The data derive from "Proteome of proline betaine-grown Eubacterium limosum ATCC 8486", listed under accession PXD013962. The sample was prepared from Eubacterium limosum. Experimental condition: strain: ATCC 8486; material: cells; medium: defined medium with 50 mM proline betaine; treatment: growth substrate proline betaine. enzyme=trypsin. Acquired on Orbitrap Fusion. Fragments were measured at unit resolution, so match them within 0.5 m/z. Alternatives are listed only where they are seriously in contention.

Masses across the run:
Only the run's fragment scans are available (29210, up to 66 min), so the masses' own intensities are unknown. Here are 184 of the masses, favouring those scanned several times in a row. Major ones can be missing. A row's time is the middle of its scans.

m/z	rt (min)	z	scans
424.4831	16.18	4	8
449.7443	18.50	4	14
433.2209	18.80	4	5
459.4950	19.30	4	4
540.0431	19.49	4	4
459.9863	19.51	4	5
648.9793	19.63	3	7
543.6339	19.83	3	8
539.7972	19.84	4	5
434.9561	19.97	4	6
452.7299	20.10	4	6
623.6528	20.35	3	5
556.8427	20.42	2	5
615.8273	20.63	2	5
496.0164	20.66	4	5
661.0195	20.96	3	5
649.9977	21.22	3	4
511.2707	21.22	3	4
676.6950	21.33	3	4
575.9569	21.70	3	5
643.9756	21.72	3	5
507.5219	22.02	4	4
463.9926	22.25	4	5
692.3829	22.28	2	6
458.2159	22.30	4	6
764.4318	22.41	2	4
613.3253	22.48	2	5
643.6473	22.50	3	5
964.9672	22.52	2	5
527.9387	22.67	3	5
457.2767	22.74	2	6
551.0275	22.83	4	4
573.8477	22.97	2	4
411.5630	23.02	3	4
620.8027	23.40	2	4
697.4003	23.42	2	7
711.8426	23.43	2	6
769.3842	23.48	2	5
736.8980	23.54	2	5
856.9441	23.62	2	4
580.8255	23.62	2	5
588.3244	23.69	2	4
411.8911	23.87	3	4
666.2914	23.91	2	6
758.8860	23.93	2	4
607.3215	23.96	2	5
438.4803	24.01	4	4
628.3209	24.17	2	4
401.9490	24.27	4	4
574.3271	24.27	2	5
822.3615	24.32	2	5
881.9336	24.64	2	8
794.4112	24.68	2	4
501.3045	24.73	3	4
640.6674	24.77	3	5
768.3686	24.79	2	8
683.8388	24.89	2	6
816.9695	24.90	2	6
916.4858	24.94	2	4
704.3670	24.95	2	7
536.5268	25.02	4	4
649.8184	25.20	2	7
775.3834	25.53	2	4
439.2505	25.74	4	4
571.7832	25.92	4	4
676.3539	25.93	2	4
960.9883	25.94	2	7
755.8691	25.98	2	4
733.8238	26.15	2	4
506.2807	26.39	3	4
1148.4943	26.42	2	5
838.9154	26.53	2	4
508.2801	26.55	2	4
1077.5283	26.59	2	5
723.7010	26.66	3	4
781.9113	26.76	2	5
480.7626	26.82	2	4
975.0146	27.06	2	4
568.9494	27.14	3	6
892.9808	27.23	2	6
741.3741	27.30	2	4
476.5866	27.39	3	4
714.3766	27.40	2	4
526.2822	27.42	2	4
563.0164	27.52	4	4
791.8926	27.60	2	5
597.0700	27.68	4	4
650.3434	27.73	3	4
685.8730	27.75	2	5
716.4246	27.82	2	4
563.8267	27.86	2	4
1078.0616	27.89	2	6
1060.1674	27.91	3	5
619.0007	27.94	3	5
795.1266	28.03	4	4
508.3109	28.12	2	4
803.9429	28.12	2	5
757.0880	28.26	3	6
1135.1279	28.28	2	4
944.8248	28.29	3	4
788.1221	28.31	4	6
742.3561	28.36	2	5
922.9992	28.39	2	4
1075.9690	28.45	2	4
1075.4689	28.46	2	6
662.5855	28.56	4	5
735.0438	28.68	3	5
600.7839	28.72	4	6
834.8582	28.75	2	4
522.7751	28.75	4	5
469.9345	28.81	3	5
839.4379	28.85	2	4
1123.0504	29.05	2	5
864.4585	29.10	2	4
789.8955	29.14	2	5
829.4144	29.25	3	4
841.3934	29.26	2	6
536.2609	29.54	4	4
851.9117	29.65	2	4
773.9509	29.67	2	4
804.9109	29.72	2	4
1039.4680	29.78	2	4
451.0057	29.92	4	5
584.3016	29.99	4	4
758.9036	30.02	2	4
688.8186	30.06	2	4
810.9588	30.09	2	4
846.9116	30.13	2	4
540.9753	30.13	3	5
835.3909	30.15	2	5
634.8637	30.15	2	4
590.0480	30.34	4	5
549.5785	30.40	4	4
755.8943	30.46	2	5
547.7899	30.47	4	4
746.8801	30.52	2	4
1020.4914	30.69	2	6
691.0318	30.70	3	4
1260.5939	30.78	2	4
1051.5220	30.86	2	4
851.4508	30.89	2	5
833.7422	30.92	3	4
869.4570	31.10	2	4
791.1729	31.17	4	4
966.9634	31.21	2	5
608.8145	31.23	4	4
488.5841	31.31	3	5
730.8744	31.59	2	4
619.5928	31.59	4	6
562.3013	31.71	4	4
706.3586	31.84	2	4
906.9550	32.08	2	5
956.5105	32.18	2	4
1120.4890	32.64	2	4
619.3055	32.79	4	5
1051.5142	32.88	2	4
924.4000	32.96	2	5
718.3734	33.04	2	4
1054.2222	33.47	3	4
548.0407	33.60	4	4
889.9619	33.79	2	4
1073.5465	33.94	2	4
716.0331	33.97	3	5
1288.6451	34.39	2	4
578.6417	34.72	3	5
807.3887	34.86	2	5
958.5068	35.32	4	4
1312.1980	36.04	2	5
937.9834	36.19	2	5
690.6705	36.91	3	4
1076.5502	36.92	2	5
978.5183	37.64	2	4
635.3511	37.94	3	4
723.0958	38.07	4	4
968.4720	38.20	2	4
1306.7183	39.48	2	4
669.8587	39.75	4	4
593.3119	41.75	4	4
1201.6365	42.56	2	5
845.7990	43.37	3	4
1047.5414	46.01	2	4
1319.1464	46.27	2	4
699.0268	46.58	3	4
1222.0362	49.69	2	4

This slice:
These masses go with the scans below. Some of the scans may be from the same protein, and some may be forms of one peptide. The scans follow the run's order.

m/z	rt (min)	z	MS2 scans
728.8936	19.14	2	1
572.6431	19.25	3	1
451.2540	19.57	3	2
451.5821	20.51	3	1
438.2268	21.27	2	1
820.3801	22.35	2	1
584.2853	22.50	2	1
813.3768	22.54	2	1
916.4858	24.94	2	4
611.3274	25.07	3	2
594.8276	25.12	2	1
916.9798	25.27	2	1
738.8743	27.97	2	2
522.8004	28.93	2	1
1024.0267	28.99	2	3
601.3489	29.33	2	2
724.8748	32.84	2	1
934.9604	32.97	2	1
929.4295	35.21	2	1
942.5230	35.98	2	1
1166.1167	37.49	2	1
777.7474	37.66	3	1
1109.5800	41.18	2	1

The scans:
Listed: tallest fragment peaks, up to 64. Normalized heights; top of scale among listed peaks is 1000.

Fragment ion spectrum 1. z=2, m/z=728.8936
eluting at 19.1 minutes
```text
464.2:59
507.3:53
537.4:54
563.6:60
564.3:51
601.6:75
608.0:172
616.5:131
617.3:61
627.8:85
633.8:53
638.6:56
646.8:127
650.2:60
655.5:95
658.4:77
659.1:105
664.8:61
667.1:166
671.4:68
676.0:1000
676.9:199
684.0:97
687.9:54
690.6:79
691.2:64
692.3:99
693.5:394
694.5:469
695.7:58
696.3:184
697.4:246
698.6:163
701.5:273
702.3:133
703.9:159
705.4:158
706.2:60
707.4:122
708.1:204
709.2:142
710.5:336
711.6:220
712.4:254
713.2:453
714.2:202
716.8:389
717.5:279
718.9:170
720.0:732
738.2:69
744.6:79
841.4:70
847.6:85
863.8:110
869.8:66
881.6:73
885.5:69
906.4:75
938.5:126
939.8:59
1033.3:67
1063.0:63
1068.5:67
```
Sequence: EILYGHKPGDTVK [high, 99%]
Source protein: Peptidase S1 (B2M23_03955, A0AAC9QSH8)
Peak assignments: 616.5 -> y6; 608.0 -> y11++; 713.2 -> b6; 841.4 -> b7; 938.5 -> y9 or b8; 720.0 -> p-H2O++; 617.3 -> y6 isotope; 714.2 -> b6 isotope

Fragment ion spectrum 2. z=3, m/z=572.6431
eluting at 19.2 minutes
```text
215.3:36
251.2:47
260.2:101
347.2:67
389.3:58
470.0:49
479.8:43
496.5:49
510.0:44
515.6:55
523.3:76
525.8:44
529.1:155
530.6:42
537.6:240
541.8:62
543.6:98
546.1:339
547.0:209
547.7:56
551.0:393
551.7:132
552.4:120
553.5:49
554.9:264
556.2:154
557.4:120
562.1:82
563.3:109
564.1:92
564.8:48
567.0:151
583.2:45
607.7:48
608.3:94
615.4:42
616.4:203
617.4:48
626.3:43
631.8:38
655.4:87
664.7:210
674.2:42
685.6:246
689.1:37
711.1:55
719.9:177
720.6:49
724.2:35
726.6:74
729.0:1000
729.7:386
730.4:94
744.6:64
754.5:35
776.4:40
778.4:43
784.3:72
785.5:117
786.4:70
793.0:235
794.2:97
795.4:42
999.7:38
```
Sequence: MKEILYGHKPGDTVK [high, 99%]
Source protein: Peptidase S1 (B2M23_03955, A0AAC9QSH8)
Peak assignments: 347.2 -> y3; 616.4 -> y6; 470.0 -> y9++; 551.7 -> y10++; 608.3 -> y11++; 664.7 -> y12++; 729.0 -> y13++; 793.0 -> y14++; 529.1 -> y14+++; 260.2 -> b2; 389.3 -> b3; 615.4 -> b5; 778.4 -> b6; 551.0 -> b9++; 685.6 -> b12++; 785.5 -> b14++; 655.4 -> y12-H2O++; 719.9 -> y13-H2O++; 567.0 -> p-H2O+++; 617.4 -> y6 isotope

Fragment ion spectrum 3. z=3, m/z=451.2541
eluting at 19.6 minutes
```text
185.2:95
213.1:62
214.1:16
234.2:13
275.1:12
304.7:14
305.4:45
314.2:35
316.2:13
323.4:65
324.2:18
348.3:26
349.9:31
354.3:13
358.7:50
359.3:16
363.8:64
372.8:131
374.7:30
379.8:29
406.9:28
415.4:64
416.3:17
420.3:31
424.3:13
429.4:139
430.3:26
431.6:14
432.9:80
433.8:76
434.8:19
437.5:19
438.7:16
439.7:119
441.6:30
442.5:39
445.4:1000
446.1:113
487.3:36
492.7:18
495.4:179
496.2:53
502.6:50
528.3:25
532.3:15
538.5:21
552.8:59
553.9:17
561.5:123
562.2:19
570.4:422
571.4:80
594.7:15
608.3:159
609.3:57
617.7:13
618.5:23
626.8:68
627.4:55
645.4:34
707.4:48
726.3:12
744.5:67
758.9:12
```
Sequence: VLHHGTVLFNSK [high, 99%]
Source protein: lipoate--protein ligase (B2M23_15620, A0AAC9W3P5)
Peak assignments: 348.3 -> y3; 495.4 -> y4; 608.3 -> y5; 707.4 -> y6; 570.4 -> y10++; 213.1 -> b2; 487.3 -> b4; 645.4 -> b6; 323.4 -> b6++; 744.5 -> b7; 372.8 -> b7++; 429.4 -> b8++; 561.5 -> y10-H2O++; 185.2 -> a2; 445.4 -> p-H2O+++; 496.2 -> y4 isotope; 609.3 -> y5 isotope

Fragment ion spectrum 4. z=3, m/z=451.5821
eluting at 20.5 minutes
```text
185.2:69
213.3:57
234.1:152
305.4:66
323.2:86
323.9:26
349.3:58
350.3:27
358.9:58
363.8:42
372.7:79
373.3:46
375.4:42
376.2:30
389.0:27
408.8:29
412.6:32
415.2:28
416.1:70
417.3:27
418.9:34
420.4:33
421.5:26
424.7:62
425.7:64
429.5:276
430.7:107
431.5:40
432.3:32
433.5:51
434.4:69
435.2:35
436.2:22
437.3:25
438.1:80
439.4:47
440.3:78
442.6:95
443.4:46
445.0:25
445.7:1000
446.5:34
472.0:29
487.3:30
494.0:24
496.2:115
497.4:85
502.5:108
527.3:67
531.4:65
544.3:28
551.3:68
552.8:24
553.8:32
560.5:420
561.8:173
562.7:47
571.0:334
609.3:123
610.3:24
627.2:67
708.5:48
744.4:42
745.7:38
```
Against scan 3, the neutral mass is about 0.98 Da heavier. The peaks in common include that scan's b2, b4, b6++, b7 and b8++.
Sequence: VLHHGTVLFN[Deamidated]SK [high, 99%]
Source protein: lipoate--protein ligase (B2M23_15620, A0AAC9W3P5)
Peak assignments: 234.1 -> y2; 496.2 -> y4; 609.3 -> y5; 708.5 -> y6; 502.5 -> y9++; 571.0 -> y10++; 213.3 -> b2; 487.3 -> b4; 544.3 -> b5; 323.2 -> b6++; 744.4 -> b7; 429.5 -> b8++; 560.5 -> b10++; 561.8 -> y10-H2O++; 185.2 -> a2; 445.7 -> p-H2O+++; 610.3 -> y5 isotope

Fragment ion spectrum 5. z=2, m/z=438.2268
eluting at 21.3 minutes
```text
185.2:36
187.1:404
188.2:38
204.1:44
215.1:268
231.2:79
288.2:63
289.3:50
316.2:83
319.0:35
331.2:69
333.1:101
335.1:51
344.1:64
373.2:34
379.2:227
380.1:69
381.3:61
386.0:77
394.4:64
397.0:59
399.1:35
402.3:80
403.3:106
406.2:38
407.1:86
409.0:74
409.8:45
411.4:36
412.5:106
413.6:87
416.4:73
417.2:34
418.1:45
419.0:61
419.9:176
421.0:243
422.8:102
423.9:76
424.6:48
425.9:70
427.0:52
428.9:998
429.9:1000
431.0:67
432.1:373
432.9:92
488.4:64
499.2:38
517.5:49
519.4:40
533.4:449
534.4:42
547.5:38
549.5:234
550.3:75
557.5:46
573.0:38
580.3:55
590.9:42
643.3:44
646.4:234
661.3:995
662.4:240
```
Sequence: NDITIDGK [medium, 80%]
Source protein: lipoate--protein ligase (B2M23_15620, A0AAC9W3P5), if the peptide is right
Peak assignments: 204.1 -> y2; 319.0 -> y3; 432.1 -> y4; 533.4 -> y5; 646.4 -> y6; 187.1 -> y2-NH3; 428.9 -> p-H2O++; 432.9 -> y4 isotope; 534.4 -> y5 isotope

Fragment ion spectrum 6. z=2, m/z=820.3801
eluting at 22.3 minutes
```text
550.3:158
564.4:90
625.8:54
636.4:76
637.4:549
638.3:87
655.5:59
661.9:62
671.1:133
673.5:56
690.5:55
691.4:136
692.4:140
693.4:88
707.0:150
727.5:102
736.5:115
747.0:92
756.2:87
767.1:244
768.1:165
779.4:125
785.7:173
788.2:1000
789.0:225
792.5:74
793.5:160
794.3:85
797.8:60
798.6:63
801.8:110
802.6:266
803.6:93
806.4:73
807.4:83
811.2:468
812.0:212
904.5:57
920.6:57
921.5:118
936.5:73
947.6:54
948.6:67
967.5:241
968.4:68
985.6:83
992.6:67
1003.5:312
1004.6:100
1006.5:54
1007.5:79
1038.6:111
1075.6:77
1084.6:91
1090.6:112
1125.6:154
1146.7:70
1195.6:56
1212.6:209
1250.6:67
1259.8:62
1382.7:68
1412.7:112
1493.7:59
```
Sequence: DALQSSAC[Carbamidomethyl]AVSSQTSK [high, 99%]
Source protein: Flavoprotein (B2M23_06175, A0AAC9QT21)
Peak assignments: 550.3 -> y5; 637.4 -> y6; 736.5 -> y7; 807.4 -> y8; 967.5 -> y9; 1038.6 -> y10; 1125.6 -> y11; 1212.6 -> y12; 671.1 -> y13++; 727.5 -> y14++; 673.5 -> b7; 904.5 -> b9; 1003.5 -> b10; 1090.6 -> b11; 1493.7 -> b15; 1195.6 -> y12-NH3; 661.9 -> y13-H2O++; 655.5 -> b7-H2O; 985.6 -> b10-H2O; 811.2 -> p-H2O++; 638.3 -> y6 isotope; 968.4 -> y9 isotope; 1004.6 -> b10 isotope

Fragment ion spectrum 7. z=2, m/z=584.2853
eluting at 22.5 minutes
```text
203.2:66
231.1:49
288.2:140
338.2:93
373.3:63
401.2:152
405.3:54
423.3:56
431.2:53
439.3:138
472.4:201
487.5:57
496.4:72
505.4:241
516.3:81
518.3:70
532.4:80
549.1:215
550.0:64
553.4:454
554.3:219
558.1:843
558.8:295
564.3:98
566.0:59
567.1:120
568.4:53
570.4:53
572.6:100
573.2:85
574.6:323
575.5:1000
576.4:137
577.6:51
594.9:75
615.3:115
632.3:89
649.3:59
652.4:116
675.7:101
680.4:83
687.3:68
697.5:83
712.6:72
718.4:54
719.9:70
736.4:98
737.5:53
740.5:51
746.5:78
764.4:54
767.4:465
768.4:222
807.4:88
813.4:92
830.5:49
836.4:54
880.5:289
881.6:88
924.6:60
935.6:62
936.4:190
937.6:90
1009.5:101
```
Sequence: SAEIDVNTYR [high, 99%]
Source protein: Acyl-[acyl-carrier-protein] thioesterase (B2M23_00620, A0AAC9QQZ7)
Peak assignments: 338.2 -> y2; 439.3 -> y3; 553.4 -> y4; 652.4 -> y5; 767.4 -> y6; 880.5 -> y7; 1009.5 -> y8; 505.4 -> y8++; 288.2 -> b3; 401.2 -> b4; 516.3 -> b5; 615.3 -> b6; 830.5 -> b8; 813.4 -> b8-NH3; 373.3 -> a4; 575.5 -> p-H2O++; 554.3 -> y4 isotope; 768.4 -> y6 isotope; 881.6 -> y7 isotope

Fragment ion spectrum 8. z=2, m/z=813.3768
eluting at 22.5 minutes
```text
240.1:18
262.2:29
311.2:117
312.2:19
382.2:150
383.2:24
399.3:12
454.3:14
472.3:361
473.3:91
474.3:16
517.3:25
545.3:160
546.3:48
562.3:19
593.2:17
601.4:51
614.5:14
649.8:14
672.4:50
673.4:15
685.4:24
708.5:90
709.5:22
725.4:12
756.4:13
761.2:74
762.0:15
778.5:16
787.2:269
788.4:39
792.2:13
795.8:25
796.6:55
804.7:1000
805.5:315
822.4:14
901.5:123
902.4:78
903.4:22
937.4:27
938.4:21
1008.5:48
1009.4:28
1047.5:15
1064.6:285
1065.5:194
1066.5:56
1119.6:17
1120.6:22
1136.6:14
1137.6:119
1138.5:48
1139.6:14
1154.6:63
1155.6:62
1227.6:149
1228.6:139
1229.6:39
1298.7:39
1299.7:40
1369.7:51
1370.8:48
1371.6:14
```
Sequence: QQAAYYNDAEPIDK [high, 99%]
Source protein: Peptidase S1 (B2M23_03955, A0AAC9QSH8)
Peak assignments: 262.2 -> y2; 472.3 -> y4; 601.4 -> y5; 672.4 -> y6; 901.5 -> y8; 1064.6 -> y9; 1227.6 -> y10; 1298.7 -> y11; 1369.7 -> y12; 685.4 -> y12++; 399.3 -> b4; 562.3 -> b5; 725.4 -> b6; 1154.6 -> b10; 311.2 -> b3-NH3; 382.2 -> b4-NH3; 545.3 -> b5-NH3; 708.5 -> b6-NH3; 822.4 -> b7-NH3; 937.4 -> b8-NH3; 1008.5 -> b9-NH3; 1136.6 -> b10-H2O; 1137.6 -> b10-NH3; 804.7 -> p-H2O++; 383.2 -> b4-NH3 isotope; 473.3 -> y4 isotope; 546.3 -> b5-NH3 isotope; 673.4 -> y6 isotope; 709.5 -> b6-NH3 isotope; 902.4 -> y8 isotope; 1009.4 -> b9-NH3 isotope; 1065.5 -> y9 isotope; 1138.5 -> b10-NH3 isotope; 1228.6 -> y10 isotope; 1299.7 -> y11 isotope; 1370.8 -> y12 isotope

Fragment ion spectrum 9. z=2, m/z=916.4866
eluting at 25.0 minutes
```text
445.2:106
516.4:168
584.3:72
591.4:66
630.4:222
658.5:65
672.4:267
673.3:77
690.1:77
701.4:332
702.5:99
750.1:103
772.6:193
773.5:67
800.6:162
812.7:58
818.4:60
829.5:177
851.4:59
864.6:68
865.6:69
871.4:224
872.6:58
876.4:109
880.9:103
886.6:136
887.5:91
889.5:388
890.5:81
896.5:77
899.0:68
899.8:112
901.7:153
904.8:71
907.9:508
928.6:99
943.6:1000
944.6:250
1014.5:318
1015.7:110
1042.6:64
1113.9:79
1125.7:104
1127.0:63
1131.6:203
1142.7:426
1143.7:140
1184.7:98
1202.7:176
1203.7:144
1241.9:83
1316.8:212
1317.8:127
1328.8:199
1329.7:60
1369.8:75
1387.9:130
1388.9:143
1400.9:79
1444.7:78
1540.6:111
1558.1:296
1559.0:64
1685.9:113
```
Sequence: GIYVASVQAGGGAANAGIQK [high, 99%]
Source protein: Peptidase S1 (B2M23_03955, A0AAC9QSH8)
Peak assignments: 445.2 -> y4; 516.4 -> y5; 630.4 -> y6; 701.4 -> y7; 772.6 -> y8; 829.5 -> y9; 886.6 -> y10; 943.6 -> y11; 1014.5 -> y12; 1142.7 -> y13; 1241.9 -> y14; 1328.8 -> y15; 750.1 -> y17++; 591.4 -> b6; 818.4 -> b8; 889.5 -> b9; 1131.6 -> b13; 1202.7 -> b14; 1316.8 -> b15; 1387.9 -> b16; 1444.7 -> b17; 1558.1 -> b18; 1685.9 -> b19; 1125.7 -> y13-NH3; 672.4 -> b7-H2O; 800.6 -> b8-H2O; 871.4 -> b9-H2O; 928.6 -> b10-H2O; 1042.6 -> b12-H2O; 1184.7 -> b14-H2O; 1369.8 -> b16-H2O; 907.9 -> p-H2O++; 673.3 -> b7-H2O isotope; 702.5 -> y7 isotope; 773.5 -> y8 isotope; 887.5 -> y10 isotope; 890.5 -> b9 isotope; 944.6 -> y11 isotope; 1015.7 -> y12 isotope; 1143.7 -> y13 isotope; 1203.7 -> b14 isotope; 1317.8 -> b15 isotope; 1329.7 -> y15 isotope; 1559.0 -> b18 isotope

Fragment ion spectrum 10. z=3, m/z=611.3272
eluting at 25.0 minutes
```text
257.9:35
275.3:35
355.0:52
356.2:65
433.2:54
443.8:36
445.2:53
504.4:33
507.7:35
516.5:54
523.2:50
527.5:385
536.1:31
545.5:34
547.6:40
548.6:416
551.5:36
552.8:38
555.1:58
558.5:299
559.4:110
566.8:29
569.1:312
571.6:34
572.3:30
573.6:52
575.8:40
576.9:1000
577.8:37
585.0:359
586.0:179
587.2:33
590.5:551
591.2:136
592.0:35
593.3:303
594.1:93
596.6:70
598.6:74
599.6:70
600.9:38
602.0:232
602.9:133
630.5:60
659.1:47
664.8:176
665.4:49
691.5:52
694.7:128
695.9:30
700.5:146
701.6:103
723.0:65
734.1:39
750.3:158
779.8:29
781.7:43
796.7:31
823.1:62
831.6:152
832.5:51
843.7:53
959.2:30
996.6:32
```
The same neutral mass as scan 9, in a different charge state and at about the same time. Shared peaks include scan 9's b6, y4 and y17++.
Sequence: GIYVASVQAGGGAANAGIQK [high, 99%]
Source protein: Peptidase S1 (B2M23_03955, A0AAC9QSH8)
Peak assignments: 275.3 -> y2; 445.2 -> y4; 443.8 -> y10++; 507.7 -> y12++; 664.8 -> y15++; 700.5 -> y16++; 750.3 -> y17++; 831.6 -> y18++; 433.2 -> b4; 504.4 -> b5; 591.2 -> b6; 602.0 -> b14++; 694.7 -> b16++

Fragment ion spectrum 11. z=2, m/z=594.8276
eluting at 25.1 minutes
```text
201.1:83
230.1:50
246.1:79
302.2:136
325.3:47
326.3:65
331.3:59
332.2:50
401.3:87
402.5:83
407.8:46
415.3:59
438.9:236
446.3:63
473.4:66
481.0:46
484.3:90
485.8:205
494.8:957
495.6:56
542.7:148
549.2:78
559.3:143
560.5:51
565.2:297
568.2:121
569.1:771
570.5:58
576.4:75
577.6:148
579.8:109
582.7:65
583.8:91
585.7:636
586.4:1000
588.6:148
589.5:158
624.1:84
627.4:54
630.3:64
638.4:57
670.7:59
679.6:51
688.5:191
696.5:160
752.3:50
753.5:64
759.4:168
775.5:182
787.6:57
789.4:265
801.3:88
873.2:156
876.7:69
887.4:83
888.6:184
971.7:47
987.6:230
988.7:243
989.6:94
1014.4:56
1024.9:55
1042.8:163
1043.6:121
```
Sequence: SLTQEDIAAIK [high, 99%]
Source protein: lipoate--protein ligase (B2M23_15620, A0AAC9W3P5)
Peak assignments: 331.3 -> y3; 630.3 -> y6; 759.4 -> y7; 887.4 -> y8; 494.8 -> y9++; 201.1 -> b2; 302.2 -> b3; 559.3 -> b5; 585.7 -> p-H2O++

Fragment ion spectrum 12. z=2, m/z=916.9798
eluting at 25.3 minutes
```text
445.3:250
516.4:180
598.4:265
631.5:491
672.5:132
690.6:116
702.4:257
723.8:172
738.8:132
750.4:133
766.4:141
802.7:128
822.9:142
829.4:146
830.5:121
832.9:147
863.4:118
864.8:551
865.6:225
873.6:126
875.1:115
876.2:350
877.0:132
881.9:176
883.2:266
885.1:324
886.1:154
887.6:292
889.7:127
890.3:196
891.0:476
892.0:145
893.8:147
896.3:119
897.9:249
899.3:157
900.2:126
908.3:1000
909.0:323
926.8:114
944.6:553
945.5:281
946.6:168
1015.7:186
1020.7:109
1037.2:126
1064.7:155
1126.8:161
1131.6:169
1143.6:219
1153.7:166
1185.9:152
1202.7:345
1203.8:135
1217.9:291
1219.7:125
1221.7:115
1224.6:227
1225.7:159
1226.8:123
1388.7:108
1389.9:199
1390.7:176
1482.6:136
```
Compared with scan 9, this peptide measures about 0.99 Da heavier. Recurring here: scan 9's b9, b13, b14, y4 and y5.
Sequence: GIYVASVQAGGGAAN[Deamidated]AGIQK [high, 98%]
Source protein: Peptidase S1 (B2M23_03955, A0AAC9QSH8)
Peak assignments: 445.3 -> y4; 516.4 -> y5; 631.5 -> y6; 702.4 -> y7; 830.5 -> y9; 887.6 -> y10; 944.6 -> y11; 1015.7 -> y12; 1143.6 -> y13; 690.6 -> b7; 889.7 -> b9; 1131.6 -> b13; 1202.7 -> b14; 1388.7 -> b16; 672.5 -> b7-H2O; 908.3 -> p-H2O++; 945.5 -> y11 isotope; 1203.8 -> b14 isotope

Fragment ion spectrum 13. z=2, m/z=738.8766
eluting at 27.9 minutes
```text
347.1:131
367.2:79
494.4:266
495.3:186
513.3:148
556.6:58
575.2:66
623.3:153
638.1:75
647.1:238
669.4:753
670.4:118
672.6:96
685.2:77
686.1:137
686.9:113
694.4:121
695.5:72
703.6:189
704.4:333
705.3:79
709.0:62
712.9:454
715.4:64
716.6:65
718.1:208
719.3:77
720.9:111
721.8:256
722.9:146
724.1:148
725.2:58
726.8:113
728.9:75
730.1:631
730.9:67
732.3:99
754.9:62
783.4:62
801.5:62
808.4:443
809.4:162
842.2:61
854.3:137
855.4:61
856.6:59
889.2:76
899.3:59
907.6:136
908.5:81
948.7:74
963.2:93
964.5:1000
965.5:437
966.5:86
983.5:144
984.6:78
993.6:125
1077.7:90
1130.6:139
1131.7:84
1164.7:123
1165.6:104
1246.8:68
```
Sequence: ALQSLGVNAEFN[Deamidated]GR [fairly high, 90%]
Source protein: lipoate--protein ligase (B2M23_15620, A0AAC9W3P5)
Peak assignments: 347.1 -> y3; 494.4 -> y4; 623.3 -> y5; 808.4 -> y7; 907.6 -> y8; 964.5 -> y9; 1077.7 -> y10; 1164.7 -> y11; 647.1 -> y12++; 703.6 -> y13++; 513.3 -> b5; 669.4 -> b7; 783.4 -> b8; 983.5 -> b10; 1130.6 -> b11; 694.4 -> y6 or y13-H2O++; 730.1 -> p-H2O++; 670.4 -> b7 isotope; 809.4 -> y7 isotope; 908.5 -> y8 isotope; 965.5 -> y9 isotope; 984.6 -> b10 isotope; 1131.7 -> b11 isotope; 1165.6 -> y11 isotope

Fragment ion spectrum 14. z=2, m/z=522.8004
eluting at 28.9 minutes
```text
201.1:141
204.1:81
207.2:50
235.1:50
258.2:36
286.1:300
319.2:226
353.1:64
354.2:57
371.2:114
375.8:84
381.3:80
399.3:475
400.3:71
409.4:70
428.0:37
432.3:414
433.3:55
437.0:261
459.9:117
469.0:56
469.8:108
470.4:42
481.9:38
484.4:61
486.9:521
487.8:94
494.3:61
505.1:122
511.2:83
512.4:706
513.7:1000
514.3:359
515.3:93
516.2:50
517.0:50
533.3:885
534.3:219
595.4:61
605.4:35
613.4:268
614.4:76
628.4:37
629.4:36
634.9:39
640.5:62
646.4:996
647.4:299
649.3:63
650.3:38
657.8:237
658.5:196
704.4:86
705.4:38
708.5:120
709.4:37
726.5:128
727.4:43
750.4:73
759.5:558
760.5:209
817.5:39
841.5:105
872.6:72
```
Sequence: GDILLTIDGK [high, 99%]
Source protein: Peptidase S1 (B2M23_03955, A0AAC9QSH8)
Peak assignments: 204.1 -> y2; 319.2 -> y3; 432.3 -> y4; 533.3 -> y5; 646.4 -> y6; 759.5 -> y7; 872.6 -> y8; 437.0 -> y8++; 286.1 -> b3; 399.3 -> b4; 512.4 -> b5; 613.4 -> b6; 726.5 -> b7; 841.5 -> b8; 628.4 -> y6-H2O; 381.3 -> b4-H2O; 595.4 -> b6-H2O; 708.5 -> b7-H2O; 258.2 -> a3; 371.2 -> a4; 484.4 -> a5; 513.7 -> p-H2O++; 400.3 -> b4 isotope; 433.3 -> y4 isotope; 534.3 -> y5 isotope; 614.4 -> b6 isotope; 647.4 -> y6 isotope; 709.4 -> b7-H2O isotope; 727.4 -> b7 isotope; 760.5 -> y7 isotope

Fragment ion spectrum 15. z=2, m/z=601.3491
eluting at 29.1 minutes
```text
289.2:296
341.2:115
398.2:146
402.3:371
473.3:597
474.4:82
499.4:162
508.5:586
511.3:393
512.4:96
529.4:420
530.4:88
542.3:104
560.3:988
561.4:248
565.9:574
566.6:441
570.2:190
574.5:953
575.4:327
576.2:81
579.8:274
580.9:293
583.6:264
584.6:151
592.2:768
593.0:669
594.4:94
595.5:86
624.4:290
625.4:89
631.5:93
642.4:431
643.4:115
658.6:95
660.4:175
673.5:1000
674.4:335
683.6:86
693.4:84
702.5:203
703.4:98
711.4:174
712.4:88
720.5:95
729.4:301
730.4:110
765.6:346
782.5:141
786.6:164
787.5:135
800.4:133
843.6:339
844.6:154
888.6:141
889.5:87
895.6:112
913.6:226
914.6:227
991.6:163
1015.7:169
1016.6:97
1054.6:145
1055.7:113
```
Sequence: SVTAGIISALNR [high, 99%]
Source protein: Peptidase S1 (B2M23_03955, A0AAC9QSH8)
Peak assignments: 289.2 -> y2; 402.3 -> y3; 473.3 -> y4; 560.3 -> y5; 673.5 -> y6; 786.6 -> y7; 843.6 -> y8; 914.6 -> y9; 1015.7 -> y10; 508.5 -> y10++; 529.4 -> b6; 642.4 -> b7; 729.4 -> b8; 800.4 -> b9; 913.6 -> b10; 542.3 -> y5-H2O; 341.2 -> b4-H2O; 398.2 -> b5-H2O; 511.3 -> b6-H2O; 624.4 -> b7-H2O; 711.4 -> b8-H2O; 782.5 -> b9-H2O; 895.6 -> b10-H2O; 592.2 -> p-H2O++; 474.4 -> y4 isotope; 512.4 -> b6-H2O isotope; 530.4 -> b6 isotope; 561.4 -> y5 isotope; 625.4 -> b7-H2O isotope; 643.4 -> b7 isotope; 674.4 -> y6 isotope; 712.4 -> b8-H2O isotope; 730.4 -> b8 isotope; 844.6 -> y8 isotope; 1016.6 -> y10 isotope

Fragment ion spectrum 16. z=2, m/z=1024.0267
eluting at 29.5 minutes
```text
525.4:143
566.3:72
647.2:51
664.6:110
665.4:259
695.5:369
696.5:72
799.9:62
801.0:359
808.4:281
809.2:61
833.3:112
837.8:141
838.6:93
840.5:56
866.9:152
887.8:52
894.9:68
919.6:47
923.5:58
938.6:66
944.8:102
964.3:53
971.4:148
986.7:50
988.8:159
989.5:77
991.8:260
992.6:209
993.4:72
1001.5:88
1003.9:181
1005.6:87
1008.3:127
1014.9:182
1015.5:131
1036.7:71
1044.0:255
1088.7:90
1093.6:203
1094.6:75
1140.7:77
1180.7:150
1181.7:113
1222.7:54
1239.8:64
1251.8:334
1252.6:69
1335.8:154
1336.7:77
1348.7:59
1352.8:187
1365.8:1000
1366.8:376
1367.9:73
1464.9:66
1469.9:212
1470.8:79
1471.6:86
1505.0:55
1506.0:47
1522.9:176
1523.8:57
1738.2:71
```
Sequence: GNSGGPLVNASGEVIGINTYK [high, 99%]
Source protein: Peptidase S1 (B2M23_03955, A0AAC9QSH8)
Peak assignments: 525.4 -> y4; 695.5 -> y6; 808.4 -> y7; 1036.7 -> y9; 1093.6 -> y10; 1180.7 -> y11; 1251.8 -> y12; 1365.8 -> y13; 1464.9 -> y14; 866.9 -> y17++; 938.6 -> y19++; 1140.7 -> b13; 1239.8 -> b14; 1352.8 -> b15; 1522.9 -> b17; 1738.2 -> b19; 1348.7 -> y13-NH3; 986.7 -> y20-H2O++; 566.3 -> b7-NH3; 665.4 -> b8-NH3; 1222.7 -> b14-NH3; 1335.8 -> b15-NH3; 1505.0 -> b17-H2O; 1014.9 -> p-H2O++; 696.5 -> y6 isotope; 809.2 -> y7 isotope; 1094.6 -> y10 isotope; 1181.7 -> y11 isotope; 1252.6 -> y12 isotope; 1336.7 -> b15-NH3 isotope; 1366.8 -> y13 isotope; 1523.8 -> b17 isotope

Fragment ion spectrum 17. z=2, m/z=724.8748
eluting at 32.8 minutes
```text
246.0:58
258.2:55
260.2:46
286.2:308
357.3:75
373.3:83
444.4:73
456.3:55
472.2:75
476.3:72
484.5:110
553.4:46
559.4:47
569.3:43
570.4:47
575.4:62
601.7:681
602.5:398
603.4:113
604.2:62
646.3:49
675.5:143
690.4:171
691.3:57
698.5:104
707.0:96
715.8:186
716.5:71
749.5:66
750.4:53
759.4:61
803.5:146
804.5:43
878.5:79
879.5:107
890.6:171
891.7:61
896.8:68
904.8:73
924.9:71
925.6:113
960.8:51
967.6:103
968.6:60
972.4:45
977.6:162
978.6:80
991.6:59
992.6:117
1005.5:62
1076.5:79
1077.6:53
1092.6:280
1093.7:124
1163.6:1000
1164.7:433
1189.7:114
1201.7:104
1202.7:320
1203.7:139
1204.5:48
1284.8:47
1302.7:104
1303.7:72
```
Sequence: VWADSSLDMAIIK [high, 99%]
Source protein: Peptidase S1 (B2M23_03955, A0AAC9QSH8)
Peak assignments: 260.2 -> y2; 373.3 -> y3; 575.4 -> y5; 690.4 -> y6; 803.5 -> y7; 890.6 -> y8; 977.6 -> y9; 1092.6 -> y10; 1163.6 -> y11; 675.5 -> y12++; 286.2 -> b2; 357.3 -> b3; 472.2 -> b4; 559.4 -> b5; 646.3 -> b6; 759.4 -> b7; 1005.5 -> b9; 1076.5 -> b10; 1189.7 -> b11; 1302.7 -> b12; 1284.8 -> b12-H2O; 258.2 -> a2; 715.8 -> p-H2O++; 691.3 -> y6 isotope; 804.5 -> y7 isotope; 891.7 -> y8 isotope; 978.6 -> y9 isotope; 1077.6 -> b10 isotope; 1093.7 -> y10 isotope; 1164.7 -> y11 isotope; 1303.7 -> b12 isotope

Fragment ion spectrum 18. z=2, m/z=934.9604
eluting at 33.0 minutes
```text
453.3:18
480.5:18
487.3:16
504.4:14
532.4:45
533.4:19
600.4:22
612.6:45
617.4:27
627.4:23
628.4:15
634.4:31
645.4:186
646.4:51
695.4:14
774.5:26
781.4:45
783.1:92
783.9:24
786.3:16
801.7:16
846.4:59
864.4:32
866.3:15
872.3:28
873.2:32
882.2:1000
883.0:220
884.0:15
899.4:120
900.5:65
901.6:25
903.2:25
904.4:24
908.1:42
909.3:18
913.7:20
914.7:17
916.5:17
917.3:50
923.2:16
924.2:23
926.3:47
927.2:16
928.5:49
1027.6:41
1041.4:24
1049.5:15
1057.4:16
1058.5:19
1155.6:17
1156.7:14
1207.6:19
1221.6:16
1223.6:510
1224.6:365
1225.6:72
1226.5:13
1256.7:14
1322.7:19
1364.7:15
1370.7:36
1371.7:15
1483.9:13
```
Sequence: ASNLLNTQVFFENDTR [fairly high, 90%]
Source protein: PRC-barrel domain-containing protein (B2M23_07715, A0AAC9QTM1)
Peak assignments: 634.4 -> y5; 781.4 -> y6; 928.5 -> y7; 1027.6 -> y8; 1370.7 -> y11; 899.4 -> y15++; 1364.7 -> b12; 617.4 -> y5-NH3; 926.3 -> p-H2O++; 1371.7 -> y11 isotope

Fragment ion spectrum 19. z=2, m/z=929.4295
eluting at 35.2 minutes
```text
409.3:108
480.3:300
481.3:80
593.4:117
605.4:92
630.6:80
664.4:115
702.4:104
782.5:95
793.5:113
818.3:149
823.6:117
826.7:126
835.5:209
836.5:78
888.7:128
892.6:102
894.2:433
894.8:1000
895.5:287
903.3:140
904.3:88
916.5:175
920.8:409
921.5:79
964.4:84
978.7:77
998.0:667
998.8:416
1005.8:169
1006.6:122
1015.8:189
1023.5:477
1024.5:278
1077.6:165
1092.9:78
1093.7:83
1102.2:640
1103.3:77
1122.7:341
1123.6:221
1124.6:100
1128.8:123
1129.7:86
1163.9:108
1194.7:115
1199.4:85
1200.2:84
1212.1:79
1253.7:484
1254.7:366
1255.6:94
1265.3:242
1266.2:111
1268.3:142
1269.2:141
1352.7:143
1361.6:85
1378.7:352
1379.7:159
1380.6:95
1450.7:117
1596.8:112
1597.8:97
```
Sequence: FNDEVMVETEAIAFDK [high, 99%]
Source protein: Acyl-[acyl-carrier-protein] thioesterase (B2M23_00620, A0AAC9QQZ7)
Peak assignments: 409.3 -> y3; 480.3 -> y4; 593.4 -> y5; 664.4 -> y6; 793.5 -> y7; 894.8 -> y8; 1023.5 -> y9; 1122.7 -> y10; 1253.7 -> y11; 1352.7 -> y12; 605.4 -> b5; 835.5 -> b7; 964.4 -> b8; 1194.7 -> b10; 1378.7 -> b12; 818.3 -> b7-NH3; 1361.6 -> b12-NH3; 1596.8 -> y14 or b14; 920.8 -> p-H2O++; 481.3 -> y4 isotope; 836.5 -> b7 isotope; 1024.5 -> y9 isotope; 1123.6 -> y10 isotope; 1254.7 -> y11 isotope; 1379.7 -> b12 isotope

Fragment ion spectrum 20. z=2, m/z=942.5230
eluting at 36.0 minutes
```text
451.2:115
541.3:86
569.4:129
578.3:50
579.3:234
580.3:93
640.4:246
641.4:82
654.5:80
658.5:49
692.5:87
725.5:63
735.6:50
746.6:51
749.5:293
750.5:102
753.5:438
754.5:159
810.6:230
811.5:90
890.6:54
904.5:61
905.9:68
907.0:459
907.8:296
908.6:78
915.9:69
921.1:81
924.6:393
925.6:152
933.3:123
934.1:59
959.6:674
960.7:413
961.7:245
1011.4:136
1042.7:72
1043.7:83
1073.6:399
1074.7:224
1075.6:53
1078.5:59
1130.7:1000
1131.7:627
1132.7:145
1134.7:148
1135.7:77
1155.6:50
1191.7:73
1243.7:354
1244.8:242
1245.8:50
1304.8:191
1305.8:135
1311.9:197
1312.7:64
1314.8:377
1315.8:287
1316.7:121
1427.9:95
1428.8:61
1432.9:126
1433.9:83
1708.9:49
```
Sequence: VGEVAIAIGNPLGLQFER as its M+1 isotope [high, 99%]
Source protein: Peptidase S1 (B2M23_03955, A0AAC9QSH8)
Peak assignments: 451.2 -> y3; 579.3 -> y4; 692.5 -> y5; 749.5 -> y6; 959.6 -> y8; 1073.6 -> y9; 1130.7 -> y10; 1243.7 -> y11; 1314.8 -> y12; 1427.9 -> y13; 569.4 -> b6; 640.4 -> b7; 753.5 -> b8; 810.6 -> b9; 924.6 -> b10; 1134.7 -> b12; 1191.7 -> b13; 1304.8 -> b14; 1432.9 -> b15; 735.6 -> b8-H2O; 541.3 -> a6; 725.5 -> a8; 933.3 -> p-H2O++; 580.3 -> y4 isotope; 641.4 -> b7 isotope; 750.5 -> y6 isotope; 754.5 -> b8 isotope; 811.5 -> b9 isotope; 925.6 -> b10 isotope; 960.7 -> y8 isotope; 1074.7 -> y9 isotope; 1131.7 -> y10 isotope; 1135.7 -> b12 isotope; 1244.8 -> y11 isotope; 1305.8 -> b14 isotope; 1315.8 -> y12 isotope; 1428.8 -> y13 isotope; 1433.9 -> b15 isotope

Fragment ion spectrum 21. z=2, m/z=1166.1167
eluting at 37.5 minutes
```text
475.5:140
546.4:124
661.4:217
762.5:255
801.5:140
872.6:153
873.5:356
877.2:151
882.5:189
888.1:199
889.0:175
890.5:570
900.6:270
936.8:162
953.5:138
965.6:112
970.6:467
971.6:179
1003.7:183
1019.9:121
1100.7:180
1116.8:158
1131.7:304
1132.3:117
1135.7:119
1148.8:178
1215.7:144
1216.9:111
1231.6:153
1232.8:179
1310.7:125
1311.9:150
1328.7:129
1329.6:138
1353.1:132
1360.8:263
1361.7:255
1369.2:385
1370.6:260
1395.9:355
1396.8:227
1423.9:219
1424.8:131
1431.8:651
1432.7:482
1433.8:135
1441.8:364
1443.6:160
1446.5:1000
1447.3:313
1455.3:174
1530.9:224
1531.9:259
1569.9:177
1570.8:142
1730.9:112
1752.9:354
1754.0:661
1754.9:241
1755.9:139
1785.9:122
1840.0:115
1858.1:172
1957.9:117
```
Sequence: SLVVDSSLVAEDLIQTDATINK [high, 99%]
Source protein: Peptidase S1 (B2M23_03955, A0AAC9QSH8)
Peak assignments: 475.5 -> y4; 546.4 -> y5; 661.4 -> y6; 762.5 -> y7; 890.5 -> y8; 1003.7 -> y9; 1116.8 -> y10; 1231.6 -> y11; 1360.8 -> y12; 1431.8 -> y13; 1530.9 -> y14; 1730.9 -> y16; 801.5 -> b8; 900.6 -> b9; 971.6 -> b10; 1100.7 -> b11; 1215.7 -> b12; 1328.7 -> b13; 1441.8 -> b14; 1569.9 -> b15; 1785.9 -> b17; 1957.9 -> b19; 882.5 -> b9-H2O; 953.5 -> b10-H2O; 1310.7 -> b13-H2O; 1423.9 -> b14-H2O; 1840.0 -> b18-NH3; 1361.7 -> y12 isotope; 1424.8 -> b14-H2O isotope; 1432.7 -> y13 isotope; 1531.9 -> y14 isotope; 1570.8 -> b15 isotope

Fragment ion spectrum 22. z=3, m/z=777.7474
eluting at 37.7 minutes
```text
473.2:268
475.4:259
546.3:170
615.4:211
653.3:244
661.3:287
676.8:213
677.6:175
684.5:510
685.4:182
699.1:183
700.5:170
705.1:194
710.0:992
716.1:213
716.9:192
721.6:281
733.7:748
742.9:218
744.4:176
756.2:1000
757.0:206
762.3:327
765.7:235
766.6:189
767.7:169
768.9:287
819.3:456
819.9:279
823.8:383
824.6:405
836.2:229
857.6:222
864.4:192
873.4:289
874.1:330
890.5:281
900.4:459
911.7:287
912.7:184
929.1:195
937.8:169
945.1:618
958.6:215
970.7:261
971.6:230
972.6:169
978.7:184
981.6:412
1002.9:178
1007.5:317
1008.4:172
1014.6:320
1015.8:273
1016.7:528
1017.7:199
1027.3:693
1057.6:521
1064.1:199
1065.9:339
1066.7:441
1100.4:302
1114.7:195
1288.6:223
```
The same neutral mass as scan 21, in a different charge state and at about the same time. Shared peaks include that scan's b9, b11, y4, y5, y6, y7 and y8.
Sequence: SLVVDSSLVAEDLIQTDATINK [high, 99%]
Source protein: Peptidase S1 (B2M23_03955, A0AAC9QSH8)
Peak assignments: 475.4 -> y4; 546.3 -> y5; 661.3 -> y6; 762.3 -> y7; 890.5 -> y8; 1016.7 -> y19++; 1065.9 -> y20++; 900.4 -> b9; 1100.4 -> b11; 721.6 -> b14++; 836.2 -> b16++; 929.1 -> b18++; 873.4 -> y8-NH3; 1027.3 -> b20-H2O++

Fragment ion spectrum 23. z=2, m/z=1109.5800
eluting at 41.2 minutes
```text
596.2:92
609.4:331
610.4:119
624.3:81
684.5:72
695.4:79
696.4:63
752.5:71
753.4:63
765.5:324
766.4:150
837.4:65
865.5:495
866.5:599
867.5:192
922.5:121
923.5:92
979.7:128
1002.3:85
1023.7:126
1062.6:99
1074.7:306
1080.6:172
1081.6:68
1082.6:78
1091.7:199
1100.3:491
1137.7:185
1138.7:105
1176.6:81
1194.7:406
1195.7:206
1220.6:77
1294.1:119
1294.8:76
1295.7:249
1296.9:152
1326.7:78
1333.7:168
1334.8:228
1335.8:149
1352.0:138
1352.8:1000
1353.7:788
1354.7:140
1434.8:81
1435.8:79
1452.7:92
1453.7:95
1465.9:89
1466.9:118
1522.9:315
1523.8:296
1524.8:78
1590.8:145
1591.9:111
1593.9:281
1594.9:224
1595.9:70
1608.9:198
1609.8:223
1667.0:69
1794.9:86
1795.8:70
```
Sequence: no confident match

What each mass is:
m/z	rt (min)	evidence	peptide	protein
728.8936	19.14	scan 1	EILYGHKPGDTVK	Peptidase S1 (A0AAC9QSH8)
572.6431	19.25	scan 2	MKEILYGHKPGDTVK	Peptidase S1 (A0AAC9QSH8)
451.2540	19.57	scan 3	VLHHGTVLFNSK	lipoate--protein ligase (A0AAC9W3P5)
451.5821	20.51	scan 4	VLHHGTVLFN[Deamidated]SK	lipoate--protein ligase (A0AAC9W3P5)
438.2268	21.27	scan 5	NDITIDGK (uncertain)	lipoate--protein ligase (A0AAC9W3P5), if the peptide is right
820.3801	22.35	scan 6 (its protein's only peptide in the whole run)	DALQSSAC[Carbamidomethyl]AVSSQTSK	Flavoprotein (A0AAC9QT21) (rests on one peptide)
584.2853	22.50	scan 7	SAEIDVNTYR	Acyl-[acyl-carrier-protein] thioesterase (A0AAC9QQZ7)
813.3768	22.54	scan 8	QQAAYYNDAEPIDK	Peptidase S1 (A0AAC9QSH8)
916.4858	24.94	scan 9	GIYVASVQAGGGAANAGIQK	Peptidase S1 (A0AAC9QSH8)
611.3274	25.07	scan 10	GIYVASVQAGGGAANAGIQK	Peptidase S1 (A0AAC9QSH8)
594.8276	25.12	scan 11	SLTQEDIAAIK	lipoate--protein ligase (A0AAC9W3P5)
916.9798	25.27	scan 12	GIYVASVQAGGGAAN[Deamidated]AGIQK	Peptidase S1 (A0AAC9QSH8)
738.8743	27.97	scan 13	ALQSLGVNAEFN[Deamidated]GR	lipoate--protein ligase (A0AAC9W3P5)
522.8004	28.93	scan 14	GDILLTIDGK	Peptidase S1 (A0AAC9QSH8)
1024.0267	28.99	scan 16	GNSGGPLVNASGEVIGINTYK	Peptidase S1 (A0AAC9QSH8)
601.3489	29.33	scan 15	SVTAGIISALNR	Peptidase S1 (A0AAC9QSH8)
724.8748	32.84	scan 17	VWADSSLDMAIIK	Peptidase S1 (A0AAC9QSH8)
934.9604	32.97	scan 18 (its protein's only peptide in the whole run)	ASNLLNTQVFFENDTR	PRC-barrel domain-containing protein (A0AAC9QTM1) (rests on one peptide)
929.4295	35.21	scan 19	FNDEVMVETEAIAFDK	Acyl-[acyl-carrier-protein] thioesterase (A0AAC9QQZ7)
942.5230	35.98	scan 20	VGEVAIAIGNPLGLQFER as its M+1 isotope	Peptidase S1 (A0AAC9QSH8)
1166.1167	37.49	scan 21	SLVVDSSLVAEDLIQTDATINK	Peptidase S1 (A0AAC9QSH8)
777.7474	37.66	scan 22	SLVVDSSLVAEDLIQTDATINK	Peptidase S1 (A0AAC9QSH8)
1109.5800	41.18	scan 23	unknown	-

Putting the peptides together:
- Scans 1, 2, 8, 9, 10, 12, 14, 15, 16, 17, 20, 21 and 22: 10 peptides of Peptidase S1 (B2M23_03955, A0AAC9QSH8). These scans cover residues 140-152, 171-243, 285-328 and 336-350 of its 370 residues.
- Scans 3, 4, 11 and 13: 3 peptides of lipoate--protein ligase (B2M23_15620, A0AAC9W3P5). These scans cover residues 109-122, 144-155 and 216-226 of its 329 residues. Scan 5 may belong here too.
- Scans 7 and 19: 2 peptides of Acyl-[acyl-carrier-protein] thioesterase (B2M23_00620, A0AAC9QQZ7). These scans cover residues 71-86 and 214-223 of its 246 residues.